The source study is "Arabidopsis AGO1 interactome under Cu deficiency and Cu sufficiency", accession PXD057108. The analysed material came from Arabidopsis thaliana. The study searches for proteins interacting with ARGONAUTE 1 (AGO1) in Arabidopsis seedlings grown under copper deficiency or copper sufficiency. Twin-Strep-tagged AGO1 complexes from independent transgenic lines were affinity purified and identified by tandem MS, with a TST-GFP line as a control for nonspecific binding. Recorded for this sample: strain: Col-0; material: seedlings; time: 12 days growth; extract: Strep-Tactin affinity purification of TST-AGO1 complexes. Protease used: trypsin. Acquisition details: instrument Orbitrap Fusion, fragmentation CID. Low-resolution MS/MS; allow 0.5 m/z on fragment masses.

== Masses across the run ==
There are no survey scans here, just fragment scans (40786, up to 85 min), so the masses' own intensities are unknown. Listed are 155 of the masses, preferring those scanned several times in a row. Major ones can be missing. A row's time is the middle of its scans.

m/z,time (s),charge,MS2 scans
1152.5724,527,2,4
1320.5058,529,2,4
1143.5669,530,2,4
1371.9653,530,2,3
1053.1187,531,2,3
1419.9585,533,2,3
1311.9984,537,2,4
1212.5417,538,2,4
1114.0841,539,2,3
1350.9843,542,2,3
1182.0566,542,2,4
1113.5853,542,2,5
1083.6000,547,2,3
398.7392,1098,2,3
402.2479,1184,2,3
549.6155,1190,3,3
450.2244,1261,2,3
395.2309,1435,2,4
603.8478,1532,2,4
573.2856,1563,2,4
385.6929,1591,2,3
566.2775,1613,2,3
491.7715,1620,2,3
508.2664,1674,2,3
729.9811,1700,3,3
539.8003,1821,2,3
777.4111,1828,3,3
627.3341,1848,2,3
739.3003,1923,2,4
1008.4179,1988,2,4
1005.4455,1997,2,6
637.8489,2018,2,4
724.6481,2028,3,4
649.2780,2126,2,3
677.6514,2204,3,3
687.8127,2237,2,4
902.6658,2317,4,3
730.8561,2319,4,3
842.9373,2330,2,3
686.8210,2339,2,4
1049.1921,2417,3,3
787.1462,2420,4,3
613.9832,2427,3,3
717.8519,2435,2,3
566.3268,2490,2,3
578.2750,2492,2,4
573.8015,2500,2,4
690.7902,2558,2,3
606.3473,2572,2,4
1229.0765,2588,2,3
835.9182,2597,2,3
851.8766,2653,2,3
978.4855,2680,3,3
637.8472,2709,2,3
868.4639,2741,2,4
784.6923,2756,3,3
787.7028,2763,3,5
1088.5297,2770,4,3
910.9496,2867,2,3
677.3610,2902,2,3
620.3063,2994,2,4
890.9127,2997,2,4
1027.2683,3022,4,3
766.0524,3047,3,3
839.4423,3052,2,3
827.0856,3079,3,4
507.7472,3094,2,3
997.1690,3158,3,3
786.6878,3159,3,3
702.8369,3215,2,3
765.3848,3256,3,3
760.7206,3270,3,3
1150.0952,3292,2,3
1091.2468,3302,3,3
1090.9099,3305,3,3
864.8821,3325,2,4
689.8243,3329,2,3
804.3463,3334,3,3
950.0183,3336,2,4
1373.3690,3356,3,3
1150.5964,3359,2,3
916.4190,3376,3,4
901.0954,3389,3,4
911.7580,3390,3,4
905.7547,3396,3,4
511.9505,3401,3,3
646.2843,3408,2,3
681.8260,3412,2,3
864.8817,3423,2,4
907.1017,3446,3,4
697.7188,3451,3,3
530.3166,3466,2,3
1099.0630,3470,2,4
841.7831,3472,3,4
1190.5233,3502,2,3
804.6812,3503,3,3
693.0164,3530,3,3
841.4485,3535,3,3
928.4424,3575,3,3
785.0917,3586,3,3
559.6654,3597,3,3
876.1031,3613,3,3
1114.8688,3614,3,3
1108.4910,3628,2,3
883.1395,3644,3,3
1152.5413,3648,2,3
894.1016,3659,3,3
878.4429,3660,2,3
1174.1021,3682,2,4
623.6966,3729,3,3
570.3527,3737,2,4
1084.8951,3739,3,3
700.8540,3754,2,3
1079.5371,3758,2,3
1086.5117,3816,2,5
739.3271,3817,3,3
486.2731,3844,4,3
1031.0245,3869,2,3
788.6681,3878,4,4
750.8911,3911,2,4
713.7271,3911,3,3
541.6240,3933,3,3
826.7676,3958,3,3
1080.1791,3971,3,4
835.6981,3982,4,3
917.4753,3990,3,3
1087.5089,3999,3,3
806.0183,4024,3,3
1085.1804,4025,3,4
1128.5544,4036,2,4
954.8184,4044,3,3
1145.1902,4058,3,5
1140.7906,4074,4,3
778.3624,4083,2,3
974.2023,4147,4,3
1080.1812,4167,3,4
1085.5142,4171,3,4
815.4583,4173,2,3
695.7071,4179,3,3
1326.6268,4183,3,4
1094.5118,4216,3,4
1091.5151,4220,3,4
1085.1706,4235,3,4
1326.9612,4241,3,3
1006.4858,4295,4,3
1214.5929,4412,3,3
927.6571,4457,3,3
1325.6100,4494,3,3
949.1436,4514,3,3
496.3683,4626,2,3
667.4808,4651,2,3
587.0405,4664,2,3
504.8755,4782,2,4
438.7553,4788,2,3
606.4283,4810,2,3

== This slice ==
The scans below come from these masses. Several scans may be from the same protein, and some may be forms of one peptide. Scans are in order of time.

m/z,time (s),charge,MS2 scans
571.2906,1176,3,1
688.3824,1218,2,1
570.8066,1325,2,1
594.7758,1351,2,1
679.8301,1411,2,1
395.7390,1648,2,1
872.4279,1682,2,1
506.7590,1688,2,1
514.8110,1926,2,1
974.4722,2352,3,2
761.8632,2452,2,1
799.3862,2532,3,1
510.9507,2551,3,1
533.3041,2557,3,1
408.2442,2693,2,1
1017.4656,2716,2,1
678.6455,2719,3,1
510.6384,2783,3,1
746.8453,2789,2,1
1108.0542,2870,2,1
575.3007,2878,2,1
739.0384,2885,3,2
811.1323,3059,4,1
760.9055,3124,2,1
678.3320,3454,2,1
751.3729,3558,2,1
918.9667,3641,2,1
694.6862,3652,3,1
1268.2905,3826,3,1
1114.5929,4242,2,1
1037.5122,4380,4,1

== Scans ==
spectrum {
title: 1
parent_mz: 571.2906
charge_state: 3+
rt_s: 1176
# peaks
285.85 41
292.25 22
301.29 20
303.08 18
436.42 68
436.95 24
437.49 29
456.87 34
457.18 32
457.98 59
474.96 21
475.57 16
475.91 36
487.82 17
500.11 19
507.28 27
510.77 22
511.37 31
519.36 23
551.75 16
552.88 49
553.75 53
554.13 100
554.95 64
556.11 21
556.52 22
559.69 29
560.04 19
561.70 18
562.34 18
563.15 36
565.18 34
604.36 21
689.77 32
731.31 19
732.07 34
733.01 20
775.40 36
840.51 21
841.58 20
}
ID: VFDEIPHRDNNSIR, tentative, 60%
Ions assigned: 475.91 [b(12)^3], 604.36 [b(5)]

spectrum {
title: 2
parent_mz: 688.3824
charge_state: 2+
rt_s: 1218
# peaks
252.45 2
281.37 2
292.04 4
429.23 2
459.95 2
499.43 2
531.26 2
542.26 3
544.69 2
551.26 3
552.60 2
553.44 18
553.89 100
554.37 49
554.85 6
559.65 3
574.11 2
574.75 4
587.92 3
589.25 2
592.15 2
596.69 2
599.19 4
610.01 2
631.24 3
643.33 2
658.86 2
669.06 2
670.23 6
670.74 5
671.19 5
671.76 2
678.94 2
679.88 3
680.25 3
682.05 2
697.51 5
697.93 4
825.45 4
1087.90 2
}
ID: C(+57.02)KYVKPTPVQR, good, 90%
Ions assigned: 551.26 [b(4)], 697.51 [y(6)], 825.45 [y(7)]

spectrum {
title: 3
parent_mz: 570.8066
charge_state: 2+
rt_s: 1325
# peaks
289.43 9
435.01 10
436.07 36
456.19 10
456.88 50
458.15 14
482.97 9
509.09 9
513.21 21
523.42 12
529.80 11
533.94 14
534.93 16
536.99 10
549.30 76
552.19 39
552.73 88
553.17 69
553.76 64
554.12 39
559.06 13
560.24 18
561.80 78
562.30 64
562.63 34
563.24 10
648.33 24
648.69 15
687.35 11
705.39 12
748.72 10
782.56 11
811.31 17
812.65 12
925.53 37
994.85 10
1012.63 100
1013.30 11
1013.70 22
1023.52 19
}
ID: KSNYVLSSSR, firm, 99%
Ions assigned: 436.07 [y(4)], 549.30 [y(5)], 561.80 [p-H2O^2], 648.33 [y(6)], 687.35 [b(6)-H2O], 705.39 [b(6)], 811.31 [y(7)], 925.53 [y(8)], 1012.63 [y(9)]

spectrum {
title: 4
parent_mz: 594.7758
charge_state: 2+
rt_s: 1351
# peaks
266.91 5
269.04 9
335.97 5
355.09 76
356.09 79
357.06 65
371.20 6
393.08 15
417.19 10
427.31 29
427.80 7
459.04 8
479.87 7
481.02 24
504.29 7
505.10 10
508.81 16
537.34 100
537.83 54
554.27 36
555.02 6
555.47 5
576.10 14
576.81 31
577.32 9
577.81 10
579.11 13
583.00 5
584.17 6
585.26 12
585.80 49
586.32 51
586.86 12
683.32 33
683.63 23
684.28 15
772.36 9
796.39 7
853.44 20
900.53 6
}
ID: DGYGIEHQNR, firm, 99%
Ions assigned: 335.97 [b(3)], 393.08 [b(4)], 417.19 [y(3)], 427.31 [y(7)^2], 508.81 [y(8)^2], 537.34 [y(9)^2], 554.27 [y(4)], 585.80 [p-H2O^2], 683.32 [y(5)], 772.36 [b(7)], 796.39 [y(6)], 853.44 [y(7)], 900.53 [b(8)]

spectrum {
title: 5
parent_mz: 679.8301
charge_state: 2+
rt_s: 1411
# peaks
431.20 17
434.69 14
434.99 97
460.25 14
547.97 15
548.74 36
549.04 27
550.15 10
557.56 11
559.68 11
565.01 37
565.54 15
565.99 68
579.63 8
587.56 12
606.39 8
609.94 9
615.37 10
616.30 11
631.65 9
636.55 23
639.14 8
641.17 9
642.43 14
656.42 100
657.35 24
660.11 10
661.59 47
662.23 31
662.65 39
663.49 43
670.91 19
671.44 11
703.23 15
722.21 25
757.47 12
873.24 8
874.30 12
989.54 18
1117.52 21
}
ID: LQQDSMPQQQR, firm, 99%
Ions assigned: 431.20 [y(3)], 656.42 [y(5)], 657.35 [y(5) isotope], 670.91 [p-H2O^2], 703.23 [b(6)], 874.30 [y(7)], 989.54 [y(8)], 1117.52 [y(9)]

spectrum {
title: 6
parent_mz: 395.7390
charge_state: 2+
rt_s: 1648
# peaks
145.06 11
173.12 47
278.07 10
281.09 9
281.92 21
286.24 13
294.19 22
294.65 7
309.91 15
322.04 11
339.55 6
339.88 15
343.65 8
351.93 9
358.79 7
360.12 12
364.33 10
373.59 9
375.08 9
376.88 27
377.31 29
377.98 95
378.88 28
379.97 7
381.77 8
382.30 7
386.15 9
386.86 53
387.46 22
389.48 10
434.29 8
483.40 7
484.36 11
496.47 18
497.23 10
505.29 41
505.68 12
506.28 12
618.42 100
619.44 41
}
ID: TAIASLSK, tentative, 45%
Ions assigned: 145.06 [a(2)], 173.12 [b(2)], 286.24 [b(3)], 309.91 [y(6)^2], 386.86 [p-H2O^2], 434.29 [y(4)], 505.29 [y(5)], 618.42 [y(6)], 619.44 [y(6) isotope]

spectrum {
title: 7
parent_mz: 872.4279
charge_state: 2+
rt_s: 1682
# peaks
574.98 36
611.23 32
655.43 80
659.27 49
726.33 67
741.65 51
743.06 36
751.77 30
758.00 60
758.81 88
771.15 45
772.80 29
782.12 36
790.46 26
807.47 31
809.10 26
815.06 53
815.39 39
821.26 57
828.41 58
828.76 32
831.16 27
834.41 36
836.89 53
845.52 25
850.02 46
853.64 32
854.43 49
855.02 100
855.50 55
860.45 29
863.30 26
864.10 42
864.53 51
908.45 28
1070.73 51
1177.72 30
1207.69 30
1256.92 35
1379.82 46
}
ID: (+42.01)-ANHGDGNKYASVNLNK, good, 90%
Ions assigned: 863.30 [p-H2O^2], 908.45 [y(8)], 1070.73 [b(10)], 1207.69 [y(11)], 1256.92 [b(12)], 1379.82 [y(13)]

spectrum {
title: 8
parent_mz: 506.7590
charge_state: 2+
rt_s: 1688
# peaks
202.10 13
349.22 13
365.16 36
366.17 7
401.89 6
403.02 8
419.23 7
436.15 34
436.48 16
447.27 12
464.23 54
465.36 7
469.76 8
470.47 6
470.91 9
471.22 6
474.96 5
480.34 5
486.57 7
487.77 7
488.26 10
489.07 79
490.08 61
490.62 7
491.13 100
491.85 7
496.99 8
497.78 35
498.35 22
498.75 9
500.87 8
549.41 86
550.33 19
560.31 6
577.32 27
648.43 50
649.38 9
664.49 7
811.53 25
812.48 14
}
Relative to scan 3, this peptide measures about 128.10 Da lighter. Shared peaks include scan 3's y(4), y(5), y(6) and y(7). Shifted by that mass: scan 3's b(6) to 577.32 (b(5) here).
ID: SNYVLSSSR, firm, 99%
Ions assigned: 202.10 [b(2)], 349.22 [y(3)], 365.16 [b(3)], 366.17 [b(3) isotope], 419.23 [y(4)-NH3], 436.15 [y(4)], 447.27 [b(4)-NH3], 464.23 [b(4)], 465.36 [b(4) isotope], 497.78 [p-H2O^2], 549.41 [y(5)], 550.33 [y(5) isotope], 560.31 [b(5)-NH3], 577.32 [b(5)], 648.43 [y(6)], 649.38 [y(6) isotope], 664.49 [b(6)], 811.53 [y(7)], 812.48 [y(7) isotope]

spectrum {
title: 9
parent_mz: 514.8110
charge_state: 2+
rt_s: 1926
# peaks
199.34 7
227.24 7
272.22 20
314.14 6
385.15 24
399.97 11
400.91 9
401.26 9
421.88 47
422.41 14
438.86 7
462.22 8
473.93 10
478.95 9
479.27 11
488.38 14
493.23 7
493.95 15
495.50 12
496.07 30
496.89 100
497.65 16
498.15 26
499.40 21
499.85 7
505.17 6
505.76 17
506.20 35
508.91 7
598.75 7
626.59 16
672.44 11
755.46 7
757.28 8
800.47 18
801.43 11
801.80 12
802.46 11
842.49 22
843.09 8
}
ID: SVSELKIPR, firm, 99%
Ions assigned: 272.22 [y(2)], 385.15 [y(3) or b(4)-H2O], 421.88 [y(7)^2], 498.15 [b(5)-H2O], 506.20 [p-H2O^2], 626.59 [y(5)], 755.46 [y(6)], 757.28 [b(7)], 842.49 [y(7)]

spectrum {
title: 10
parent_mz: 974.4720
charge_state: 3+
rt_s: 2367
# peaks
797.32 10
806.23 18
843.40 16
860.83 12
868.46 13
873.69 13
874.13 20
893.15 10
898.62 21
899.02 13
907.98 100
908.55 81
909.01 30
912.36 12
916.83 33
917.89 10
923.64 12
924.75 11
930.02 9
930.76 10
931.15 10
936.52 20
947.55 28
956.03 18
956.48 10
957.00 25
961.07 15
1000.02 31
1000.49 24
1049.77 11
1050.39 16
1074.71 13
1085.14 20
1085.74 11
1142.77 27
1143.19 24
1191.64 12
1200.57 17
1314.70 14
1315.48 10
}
ID: no peptide assigned

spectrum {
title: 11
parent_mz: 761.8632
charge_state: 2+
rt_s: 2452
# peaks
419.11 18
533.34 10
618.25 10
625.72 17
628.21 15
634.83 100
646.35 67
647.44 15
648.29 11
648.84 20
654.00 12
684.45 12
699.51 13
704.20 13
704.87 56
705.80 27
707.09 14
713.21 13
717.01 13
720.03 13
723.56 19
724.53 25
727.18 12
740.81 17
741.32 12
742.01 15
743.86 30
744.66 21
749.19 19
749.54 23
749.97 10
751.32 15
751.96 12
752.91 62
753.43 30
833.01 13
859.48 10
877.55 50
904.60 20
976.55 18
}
ID: (-17.03)-QSGYQVQTDTSAVR, good, 90%
Ions assigned: 419.11 [b(4)], 533.34 [y(5)], 618.25 [a(6)], 628.21 [b(6)-H2O], 646.35 [b(6)], 647.44 [b(6) isotope], 749.54 [y(7)], 752.91 [p-H2O^2], 859.48 [y(8)-H2O], 877.55 [y(8)], 976.55 [y(9)]

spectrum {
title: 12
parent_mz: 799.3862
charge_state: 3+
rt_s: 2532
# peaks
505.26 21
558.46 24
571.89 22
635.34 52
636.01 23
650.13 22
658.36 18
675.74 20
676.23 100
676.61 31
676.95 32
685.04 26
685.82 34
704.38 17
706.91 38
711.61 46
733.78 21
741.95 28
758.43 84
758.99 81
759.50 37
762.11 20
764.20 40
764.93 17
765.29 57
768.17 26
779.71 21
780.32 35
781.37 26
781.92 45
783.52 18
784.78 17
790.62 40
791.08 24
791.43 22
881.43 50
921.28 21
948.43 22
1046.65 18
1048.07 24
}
ID: KFSEQNIGAAPPSYEEAVSESR, tentative, 60%
Ions assigned: 676.23 [y(12)^2], 711.61 [y(13)^2], 1046.65 [b(10)]

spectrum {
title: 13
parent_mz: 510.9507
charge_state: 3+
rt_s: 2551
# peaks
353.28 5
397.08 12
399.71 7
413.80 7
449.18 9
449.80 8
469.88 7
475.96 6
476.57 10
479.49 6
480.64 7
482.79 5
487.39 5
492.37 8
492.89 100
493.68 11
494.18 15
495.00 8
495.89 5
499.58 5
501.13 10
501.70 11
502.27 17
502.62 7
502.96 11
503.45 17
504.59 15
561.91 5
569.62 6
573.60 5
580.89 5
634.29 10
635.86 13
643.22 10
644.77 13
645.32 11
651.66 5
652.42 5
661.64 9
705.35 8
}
ID: LEENKLVAMSQLR, good, 90%
Ions assigned: 353.28 [y(6)^2], 413.80 [b(7)^2], 449.18 [b(8)^2], 503.45 [y(4)], 634.29 [y(5)], 644.77 [y(11)^2], 705.35 [y(6)]

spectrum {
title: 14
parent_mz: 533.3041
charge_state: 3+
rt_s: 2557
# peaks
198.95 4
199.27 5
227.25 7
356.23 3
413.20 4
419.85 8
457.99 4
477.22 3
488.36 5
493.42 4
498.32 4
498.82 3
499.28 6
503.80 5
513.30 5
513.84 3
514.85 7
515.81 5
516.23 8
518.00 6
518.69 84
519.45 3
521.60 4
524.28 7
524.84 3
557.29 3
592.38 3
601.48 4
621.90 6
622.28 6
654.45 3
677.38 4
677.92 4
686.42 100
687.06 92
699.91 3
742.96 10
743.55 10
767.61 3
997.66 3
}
ID: IIEEQERVIELAR, firm, 99%
Ions assigned: 199.27 [a(2)], 227.25 [b(2)], 356.23 [b(3)], 419.85 [y(7)-H2O^2], 488.36 [y(4)], 493.42 [y(8)^2], 499.28 [b(8)^2], 557.29 [y(9)^2], 601.48 [y(5)], 621.90 [y(10)^2], 686.42 [y(11)^2], 742.96 [y(12)^2], 997.66 [b(8)]

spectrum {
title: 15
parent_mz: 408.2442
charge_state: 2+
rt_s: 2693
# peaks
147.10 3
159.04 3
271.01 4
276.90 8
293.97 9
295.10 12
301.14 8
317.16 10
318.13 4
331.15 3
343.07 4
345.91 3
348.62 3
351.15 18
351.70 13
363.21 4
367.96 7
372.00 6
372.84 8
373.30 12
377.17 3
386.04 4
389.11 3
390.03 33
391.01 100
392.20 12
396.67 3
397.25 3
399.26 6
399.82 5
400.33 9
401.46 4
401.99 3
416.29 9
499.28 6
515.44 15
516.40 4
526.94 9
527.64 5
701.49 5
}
ID: GGWVVGLK, firm, 99%
Ions assigned: 147.10 [y(1)], 159.04 [imm. W], 301.14 [b(3)], 317.16 [y(3)], 351.15 [y(6)^2], 400.33 [b(4)], 416.29 [y(4)], 499.28 [b(5)], 515.44 [y(5)], 516.40 [y(5) isotope], 701.49 [y(6)]

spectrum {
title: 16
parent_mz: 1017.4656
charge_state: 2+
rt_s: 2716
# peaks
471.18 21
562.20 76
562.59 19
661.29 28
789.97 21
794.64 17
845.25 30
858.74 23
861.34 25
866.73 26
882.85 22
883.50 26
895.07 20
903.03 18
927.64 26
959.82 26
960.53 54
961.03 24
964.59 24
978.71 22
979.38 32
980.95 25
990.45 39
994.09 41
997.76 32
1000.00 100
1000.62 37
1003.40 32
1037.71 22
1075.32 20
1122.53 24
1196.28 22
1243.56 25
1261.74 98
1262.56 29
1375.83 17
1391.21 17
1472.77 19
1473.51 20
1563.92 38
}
ID: DGAGAVTSNPEDTSAVSWNR, good, 90%
Ions assigned: 471.18 [b(6)], 562.20 [y(4)], 661.29 [y(5)], 1243.56 [y(11)-H2O], 1261.74 [y(11)], 1262.56 [y(11) isotope], 1375.83 [y(12)], 1472.77 [b(16)], 1563.92 [y(14)]

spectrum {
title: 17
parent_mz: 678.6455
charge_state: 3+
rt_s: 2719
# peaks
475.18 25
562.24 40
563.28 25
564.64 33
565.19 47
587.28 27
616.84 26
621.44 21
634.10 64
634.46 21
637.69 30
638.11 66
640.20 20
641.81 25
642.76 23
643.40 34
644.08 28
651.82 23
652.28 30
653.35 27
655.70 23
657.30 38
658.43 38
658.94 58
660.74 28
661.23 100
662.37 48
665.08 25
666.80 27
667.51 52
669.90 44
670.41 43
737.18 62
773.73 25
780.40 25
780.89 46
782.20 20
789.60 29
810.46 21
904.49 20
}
ID: DGAGAVTSNPEDTSAVSWNR, good, 90%
Ions assigned: 475.18 [y(3)], 562.24 [y(4)], 651.82 [b(14)^2], 661.23 [y(5)], 662.37 [y(5) isotope], 737.18 [b(16)^2], 780.40 [b(17)^2], 782.20 [y(14)^2]

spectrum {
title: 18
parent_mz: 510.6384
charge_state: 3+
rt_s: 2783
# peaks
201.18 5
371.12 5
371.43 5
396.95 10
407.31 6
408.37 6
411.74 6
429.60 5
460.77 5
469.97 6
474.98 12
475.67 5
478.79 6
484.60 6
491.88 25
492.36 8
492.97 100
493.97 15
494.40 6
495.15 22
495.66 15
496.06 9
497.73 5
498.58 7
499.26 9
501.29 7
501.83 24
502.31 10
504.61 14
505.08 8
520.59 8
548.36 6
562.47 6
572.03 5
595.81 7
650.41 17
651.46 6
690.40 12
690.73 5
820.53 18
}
ID: KPTEIATVGLLYPK, good, 90%
Ions assigned: 371.12 [b(7)^2], 407.31 [y(3)], 502.31 [y(4)-H2O], 504.61 [p-H2O^3], 562.47 [b(11)^2], 690.40 [y(6)]

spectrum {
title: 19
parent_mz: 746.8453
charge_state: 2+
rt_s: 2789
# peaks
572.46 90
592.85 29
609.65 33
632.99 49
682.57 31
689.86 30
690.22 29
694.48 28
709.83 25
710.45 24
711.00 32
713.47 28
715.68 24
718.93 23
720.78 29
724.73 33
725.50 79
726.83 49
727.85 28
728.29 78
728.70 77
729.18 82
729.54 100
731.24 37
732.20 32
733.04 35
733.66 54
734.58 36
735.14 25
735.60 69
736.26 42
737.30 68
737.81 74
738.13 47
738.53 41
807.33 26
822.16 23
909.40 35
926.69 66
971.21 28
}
ID: C(+57.02)SGC(+57.02)GGWGVGLVQR, good, 90%
Ions assigned: 572.46 [y(5)], 728.29 [y(7)], 737.81 [p-H2O^2], 822.16 [b(8)]

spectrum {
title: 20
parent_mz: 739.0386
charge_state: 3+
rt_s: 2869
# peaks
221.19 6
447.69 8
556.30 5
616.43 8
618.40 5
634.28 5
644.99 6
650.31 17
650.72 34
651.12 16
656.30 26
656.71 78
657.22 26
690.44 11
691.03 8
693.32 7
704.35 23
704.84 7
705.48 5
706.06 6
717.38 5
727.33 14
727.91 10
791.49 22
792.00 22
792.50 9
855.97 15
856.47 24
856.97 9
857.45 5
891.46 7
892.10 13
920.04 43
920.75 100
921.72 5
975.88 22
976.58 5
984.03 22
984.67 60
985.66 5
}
ID: TFQGAETTMQNLTVHPNIGR, firm, 99%
Ions assigned: 221.19 [a(2)], 556.30 [y(5)], 634.28 [b(6)], 656.71 [y(18)^3], 690.44 [y(12)^2], 693.32 [y(6)], 717.38 [b(7)-H2O], 791.49 [y(14)^2], 855.97 [y(15)^2], 891.46 [y(16)^2], 920.04 [y(17)^2]

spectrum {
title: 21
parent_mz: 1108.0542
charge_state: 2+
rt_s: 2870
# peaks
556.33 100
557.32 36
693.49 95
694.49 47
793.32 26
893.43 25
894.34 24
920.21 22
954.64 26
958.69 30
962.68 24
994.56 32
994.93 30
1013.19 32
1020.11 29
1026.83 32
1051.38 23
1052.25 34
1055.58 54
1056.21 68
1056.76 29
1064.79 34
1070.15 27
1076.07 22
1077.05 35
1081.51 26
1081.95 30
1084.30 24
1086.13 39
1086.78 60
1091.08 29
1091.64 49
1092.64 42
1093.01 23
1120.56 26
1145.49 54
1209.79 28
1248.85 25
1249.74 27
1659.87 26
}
Same neutral mass as scan 20, in a different charge state and at about the same time. Shared peaks include that scan's y(5), y(6) and y(17)^2.
ID: TFQGAETTMQNLTVHPNIGR, good, 90%
Ions assigned: 556.33 [y(5)], 557.32 [y(5) isotope], 693.49 [y(6)], 694.49 [y(6) isotope], 893.43 [y(8)], 920.21 [y(17)^2], 1120.56 [y(10)], 1209.79 [b(11)], 1248.85 [y(11)], 1659.87 [b(15)]

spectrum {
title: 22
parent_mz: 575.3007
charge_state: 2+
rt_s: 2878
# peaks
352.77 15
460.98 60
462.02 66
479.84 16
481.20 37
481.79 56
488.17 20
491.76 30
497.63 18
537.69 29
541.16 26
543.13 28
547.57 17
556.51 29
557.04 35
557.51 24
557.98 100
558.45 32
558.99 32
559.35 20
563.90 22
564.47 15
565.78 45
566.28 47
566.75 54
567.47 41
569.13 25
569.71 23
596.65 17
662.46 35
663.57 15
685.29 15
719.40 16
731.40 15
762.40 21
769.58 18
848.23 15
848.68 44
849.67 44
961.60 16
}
ID: STIWADTLSR, good, 90%
Ions assigned: 481.20 [y(8)^2], 488.17 [b(4)], 566.75 [p-H2O^2], 662.46 [y(6)], 663.57 [y(6) isotope], 848.68 [y(7)], 961.60 [y(8)]

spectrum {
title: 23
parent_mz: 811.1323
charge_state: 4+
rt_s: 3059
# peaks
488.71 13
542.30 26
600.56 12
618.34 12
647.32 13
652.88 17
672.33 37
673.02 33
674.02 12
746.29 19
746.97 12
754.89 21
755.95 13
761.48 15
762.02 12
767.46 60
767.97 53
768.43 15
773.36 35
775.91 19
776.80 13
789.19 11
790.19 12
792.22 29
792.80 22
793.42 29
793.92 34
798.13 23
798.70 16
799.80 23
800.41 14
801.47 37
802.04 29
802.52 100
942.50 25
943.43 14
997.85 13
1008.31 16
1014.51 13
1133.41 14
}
ID: unknown

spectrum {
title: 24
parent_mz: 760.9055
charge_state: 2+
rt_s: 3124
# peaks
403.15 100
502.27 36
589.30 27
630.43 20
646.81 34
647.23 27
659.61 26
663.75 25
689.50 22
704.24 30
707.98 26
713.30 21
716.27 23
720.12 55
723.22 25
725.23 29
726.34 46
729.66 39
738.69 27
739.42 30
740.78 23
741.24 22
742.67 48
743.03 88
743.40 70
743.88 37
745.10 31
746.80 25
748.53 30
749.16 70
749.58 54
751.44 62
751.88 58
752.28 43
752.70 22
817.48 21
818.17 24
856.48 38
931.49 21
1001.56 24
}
ID: ITTSSTLDLSVPMR, good, 90%
Ions assigned: 403.15 [y(3) or b(4)], 502.27 [y(4)], 589.30 [y(5)], 704.24 [b(7) or y(13)^2], 751.88 [p-H2O^2], 817.48 [y(7)], 1001.56 [b(10)-H2O]

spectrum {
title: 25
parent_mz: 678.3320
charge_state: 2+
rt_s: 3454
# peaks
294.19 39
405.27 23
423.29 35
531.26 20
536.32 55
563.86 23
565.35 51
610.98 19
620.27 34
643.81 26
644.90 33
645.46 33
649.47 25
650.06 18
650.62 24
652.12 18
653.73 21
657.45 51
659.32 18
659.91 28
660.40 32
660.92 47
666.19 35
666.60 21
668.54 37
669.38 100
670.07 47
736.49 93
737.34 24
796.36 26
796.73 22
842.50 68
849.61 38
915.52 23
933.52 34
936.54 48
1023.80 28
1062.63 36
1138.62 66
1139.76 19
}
ID: GC(+57.02)DSSLSILEFK, firm, 99%
Ions assigned: 294.19 [y(2)], 405.27 [y(3)-H2O], 423.29 [y(3)], 536.32 [y(4)], 620.27 [b(6)], 649.47 [y(5)], 650.06 [y(11)^2], 669.38 [p-H2O^2], 736.49 [y(6)], 737.34 [y(6) isotope], 849.61 [y(7)], 915.52 [b(9)-H2O], 933.52 [b(9)], 936.54 [y(8)], 1023.80 [y(9)], 1062.63 [b(10)], 1138.62 [y(10)], 1139.76 [y(10) isotope]

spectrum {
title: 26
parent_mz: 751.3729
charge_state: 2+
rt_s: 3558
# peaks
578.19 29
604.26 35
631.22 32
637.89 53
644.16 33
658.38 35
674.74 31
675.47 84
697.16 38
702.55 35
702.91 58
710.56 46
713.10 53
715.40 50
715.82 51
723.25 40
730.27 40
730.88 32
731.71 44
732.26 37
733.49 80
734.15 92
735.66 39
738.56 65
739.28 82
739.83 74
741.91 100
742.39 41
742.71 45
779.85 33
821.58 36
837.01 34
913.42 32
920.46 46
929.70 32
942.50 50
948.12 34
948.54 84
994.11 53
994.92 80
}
ID: no peptide assigned

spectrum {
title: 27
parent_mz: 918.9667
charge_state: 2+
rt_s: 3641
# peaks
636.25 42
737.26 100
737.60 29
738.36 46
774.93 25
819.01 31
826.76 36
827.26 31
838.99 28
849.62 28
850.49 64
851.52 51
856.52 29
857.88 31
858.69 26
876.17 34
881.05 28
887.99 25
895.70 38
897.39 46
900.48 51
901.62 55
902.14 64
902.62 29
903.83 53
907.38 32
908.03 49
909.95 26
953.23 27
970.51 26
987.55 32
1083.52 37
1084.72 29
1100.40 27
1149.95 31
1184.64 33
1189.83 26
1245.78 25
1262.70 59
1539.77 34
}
ID: ANIFENGQLLTC(+57.02)TLDK, good, 90%
Ions assigned: 636.25 [y(5)], 737.26 [y(6)], 826.76 [y(14)^2], 850.49 [y(7)], 856.52 [b(8)-H2O], 909.95 [p-H2O^2], 970.51 [b(9)-NH3], 987.55 [b(9)], 1100.40 [b(10)], 1245.78 [y(11)-NH3], 1262.70 [y(11)]

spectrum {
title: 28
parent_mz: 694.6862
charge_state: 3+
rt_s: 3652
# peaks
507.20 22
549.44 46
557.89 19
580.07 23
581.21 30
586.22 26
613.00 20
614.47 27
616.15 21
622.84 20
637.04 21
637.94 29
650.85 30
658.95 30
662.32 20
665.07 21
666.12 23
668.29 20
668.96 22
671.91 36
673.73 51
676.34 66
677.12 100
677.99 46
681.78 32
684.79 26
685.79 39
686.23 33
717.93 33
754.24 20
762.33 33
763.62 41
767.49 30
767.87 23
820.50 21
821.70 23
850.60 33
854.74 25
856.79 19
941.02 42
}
ID: AMVEELLKNYENVC(+57.02)TLR, good, 90%
Ions assigned: 549.44 [y(4)], 717.93 [b(12)^2], 762.33 [y(12)^2 or y(6)], 767.49 [b(13)^2]

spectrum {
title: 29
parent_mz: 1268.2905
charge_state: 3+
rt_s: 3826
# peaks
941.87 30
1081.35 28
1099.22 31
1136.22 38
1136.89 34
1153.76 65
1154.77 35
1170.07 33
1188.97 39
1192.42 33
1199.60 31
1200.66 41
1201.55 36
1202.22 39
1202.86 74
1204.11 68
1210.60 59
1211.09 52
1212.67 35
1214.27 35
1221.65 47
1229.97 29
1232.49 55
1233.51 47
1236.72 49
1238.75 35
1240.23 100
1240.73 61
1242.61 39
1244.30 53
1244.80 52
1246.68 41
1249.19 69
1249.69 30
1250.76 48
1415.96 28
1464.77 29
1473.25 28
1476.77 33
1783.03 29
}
ID: unknown

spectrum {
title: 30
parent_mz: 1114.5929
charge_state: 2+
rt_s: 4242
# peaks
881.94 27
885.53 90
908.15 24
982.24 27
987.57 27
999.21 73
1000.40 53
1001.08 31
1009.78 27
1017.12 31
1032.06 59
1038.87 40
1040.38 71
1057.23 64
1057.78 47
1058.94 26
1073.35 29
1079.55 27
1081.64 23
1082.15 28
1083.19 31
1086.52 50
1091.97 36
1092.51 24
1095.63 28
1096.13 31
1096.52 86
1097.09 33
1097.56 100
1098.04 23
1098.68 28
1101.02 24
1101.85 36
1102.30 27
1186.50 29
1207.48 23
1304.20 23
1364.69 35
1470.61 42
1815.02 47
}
ID: QATLPFQANASTLPLGWVDAK, tentative, 60%
Ions assigned: 885.53 [y(8)], 908.15 [y(17)^2], 1081.64 [y(10)-H2O], 1186.50 [y(11)], 1815.02 [y(17)]

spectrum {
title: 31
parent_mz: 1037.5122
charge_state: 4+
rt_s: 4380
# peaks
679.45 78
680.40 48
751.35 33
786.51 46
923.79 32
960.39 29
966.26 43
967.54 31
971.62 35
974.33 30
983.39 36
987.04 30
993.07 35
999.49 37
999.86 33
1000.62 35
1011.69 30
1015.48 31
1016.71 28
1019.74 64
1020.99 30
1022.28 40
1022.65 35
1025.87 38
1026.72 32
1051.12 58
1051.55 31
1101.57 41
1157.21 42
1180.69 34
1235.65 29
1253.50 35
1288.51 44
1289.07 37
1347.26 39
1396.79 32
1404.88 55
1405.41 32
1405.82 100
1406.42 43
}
ID: unidentified

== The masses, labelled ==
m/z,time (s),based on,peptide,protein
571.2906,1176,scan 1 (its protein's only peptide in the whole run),VFDEIPHRDNNSIR (uncertain),"Glycosyltransferase (A0A7G2E7F0), if the peptide is right (rests on one peptide)"
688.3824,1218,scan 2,C(+57.02)KYVKPTPVQR,RH37 (or a close relative)
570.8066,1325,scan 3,KSNYVLSSSR,Uncharacterized protein F11C1_210 (Q9SND1)
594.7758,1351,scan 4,DGYGIEHQNR,Uncharacterized protein F11C1_210 (Q9SND1)
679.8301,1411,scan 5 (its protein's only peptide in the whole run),LQQDSMPQQQR,MED15A (rests on one peptide)
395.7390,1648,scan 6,TAIASLSK (only a guess),"Uncharacterized protein T12C14_230 (Q9LZN7), if the peptide is right"
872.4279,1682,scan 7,(+42.01)-ANHGDGNKYASVNLNK,Uncharacterized protein F11C1_210 (Q9SND1)
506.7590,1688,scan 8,SNYVLSSSR,Uncharacterized protein F11C1_210 (Q9SND1)
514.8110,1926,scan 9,SVSELKIPR,ALB4
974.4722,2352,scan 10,unassigned,-
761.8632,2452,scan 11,(-17.03)-QSGYQVQTDTSAVR,Uncharacterized protein F11C1_210 (Q9SND1)
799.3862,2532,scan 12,KFSEQNIGAAPPSYEEAVSESR (uncertain),"EPSIN3, if the peptide is right"
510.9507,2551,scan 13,LEENKLVAMSQLR,TIC110
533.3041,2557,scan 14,IIEEQERVIELAR,Uncharacterized protein F11C1_210 (Q9SND1)
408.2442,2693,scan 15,GGWVVGLK,Polyglutamine-binding protein 1 (Q67ZZ1)
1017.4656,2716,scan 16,DGAGAVTSNPEDTSAVSWNR,Polyglutamine-binding protein 1 (Q67ZZ1)
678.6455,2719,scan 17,DGAGAVTSNPEDTSAVSWNR,Polyglutamine-binding protein 1 (Q67ZZ1)
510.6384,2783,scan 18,KPTEIATVGLLYPK,Reticulon-like protein (A0A7G2FGZ8)
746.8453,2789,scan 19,C(+57.02)SGC(+57.02)GGWGVGLVQR,Polyglutamine-binding protein 1 (Q67ZZ1)
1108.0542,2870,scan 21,TFQGAETTMQNLTVHPNIGR,Uncharacterized protein F11C1_210 (Q9SND1)
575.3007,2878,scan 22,STIWADTLSR,EPSIN3
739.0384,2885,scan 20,TFQGAETTMQNLTVHPNIGR,Uncharacterized protein F11C1_210 (Q9SND1)
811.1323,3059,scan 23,unassigned,-
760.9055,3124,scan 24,ITTSSTLDLSVPMR,Uncharacterized protein F11C1_210 (Q9SND1)
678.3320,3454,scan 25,GC(+57.02)DSSLSILEFK,Uncharacterized protein T12C14_230 (Q9LZN7)
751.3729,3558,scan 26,unassigned,-
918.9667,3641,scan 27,ANIFENGQLLTC(+57.02)TLDK,XTH14
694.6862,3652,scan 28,AMVEELLKNYENVC(+57.02)TLR,NRS/ER
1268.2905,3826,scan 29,unassigned,-
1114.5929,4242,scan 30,QATLPFQANASTLPLGWVDAK (uncertain),"Polyglutamine-binding protein 1 (Q67ZZ1), if the peptide is right"
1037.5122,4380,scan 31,unassigned,-

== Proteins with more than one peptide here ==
- Scans 3, 4, 7, 8, 11, 14, 20, 21 and 24: 8 peptides of Uncharacterized protein F11C1_210 (F11C1_210, Q9SND1). These scans cover residues 11-26, 355-364, 402-411, 487-499, 624-637, 1063-1082 and 1314-1327 of its 2152 residues.
- Scans 15, 16, 17 and 19: 3 peptides of Polyglutamine-binding protein 1 (At2g41020, Q67ZZ1). These scans cover residues 162-181, 303-316 and 393-400 of its 463 residues. Scan 30 may belong here too.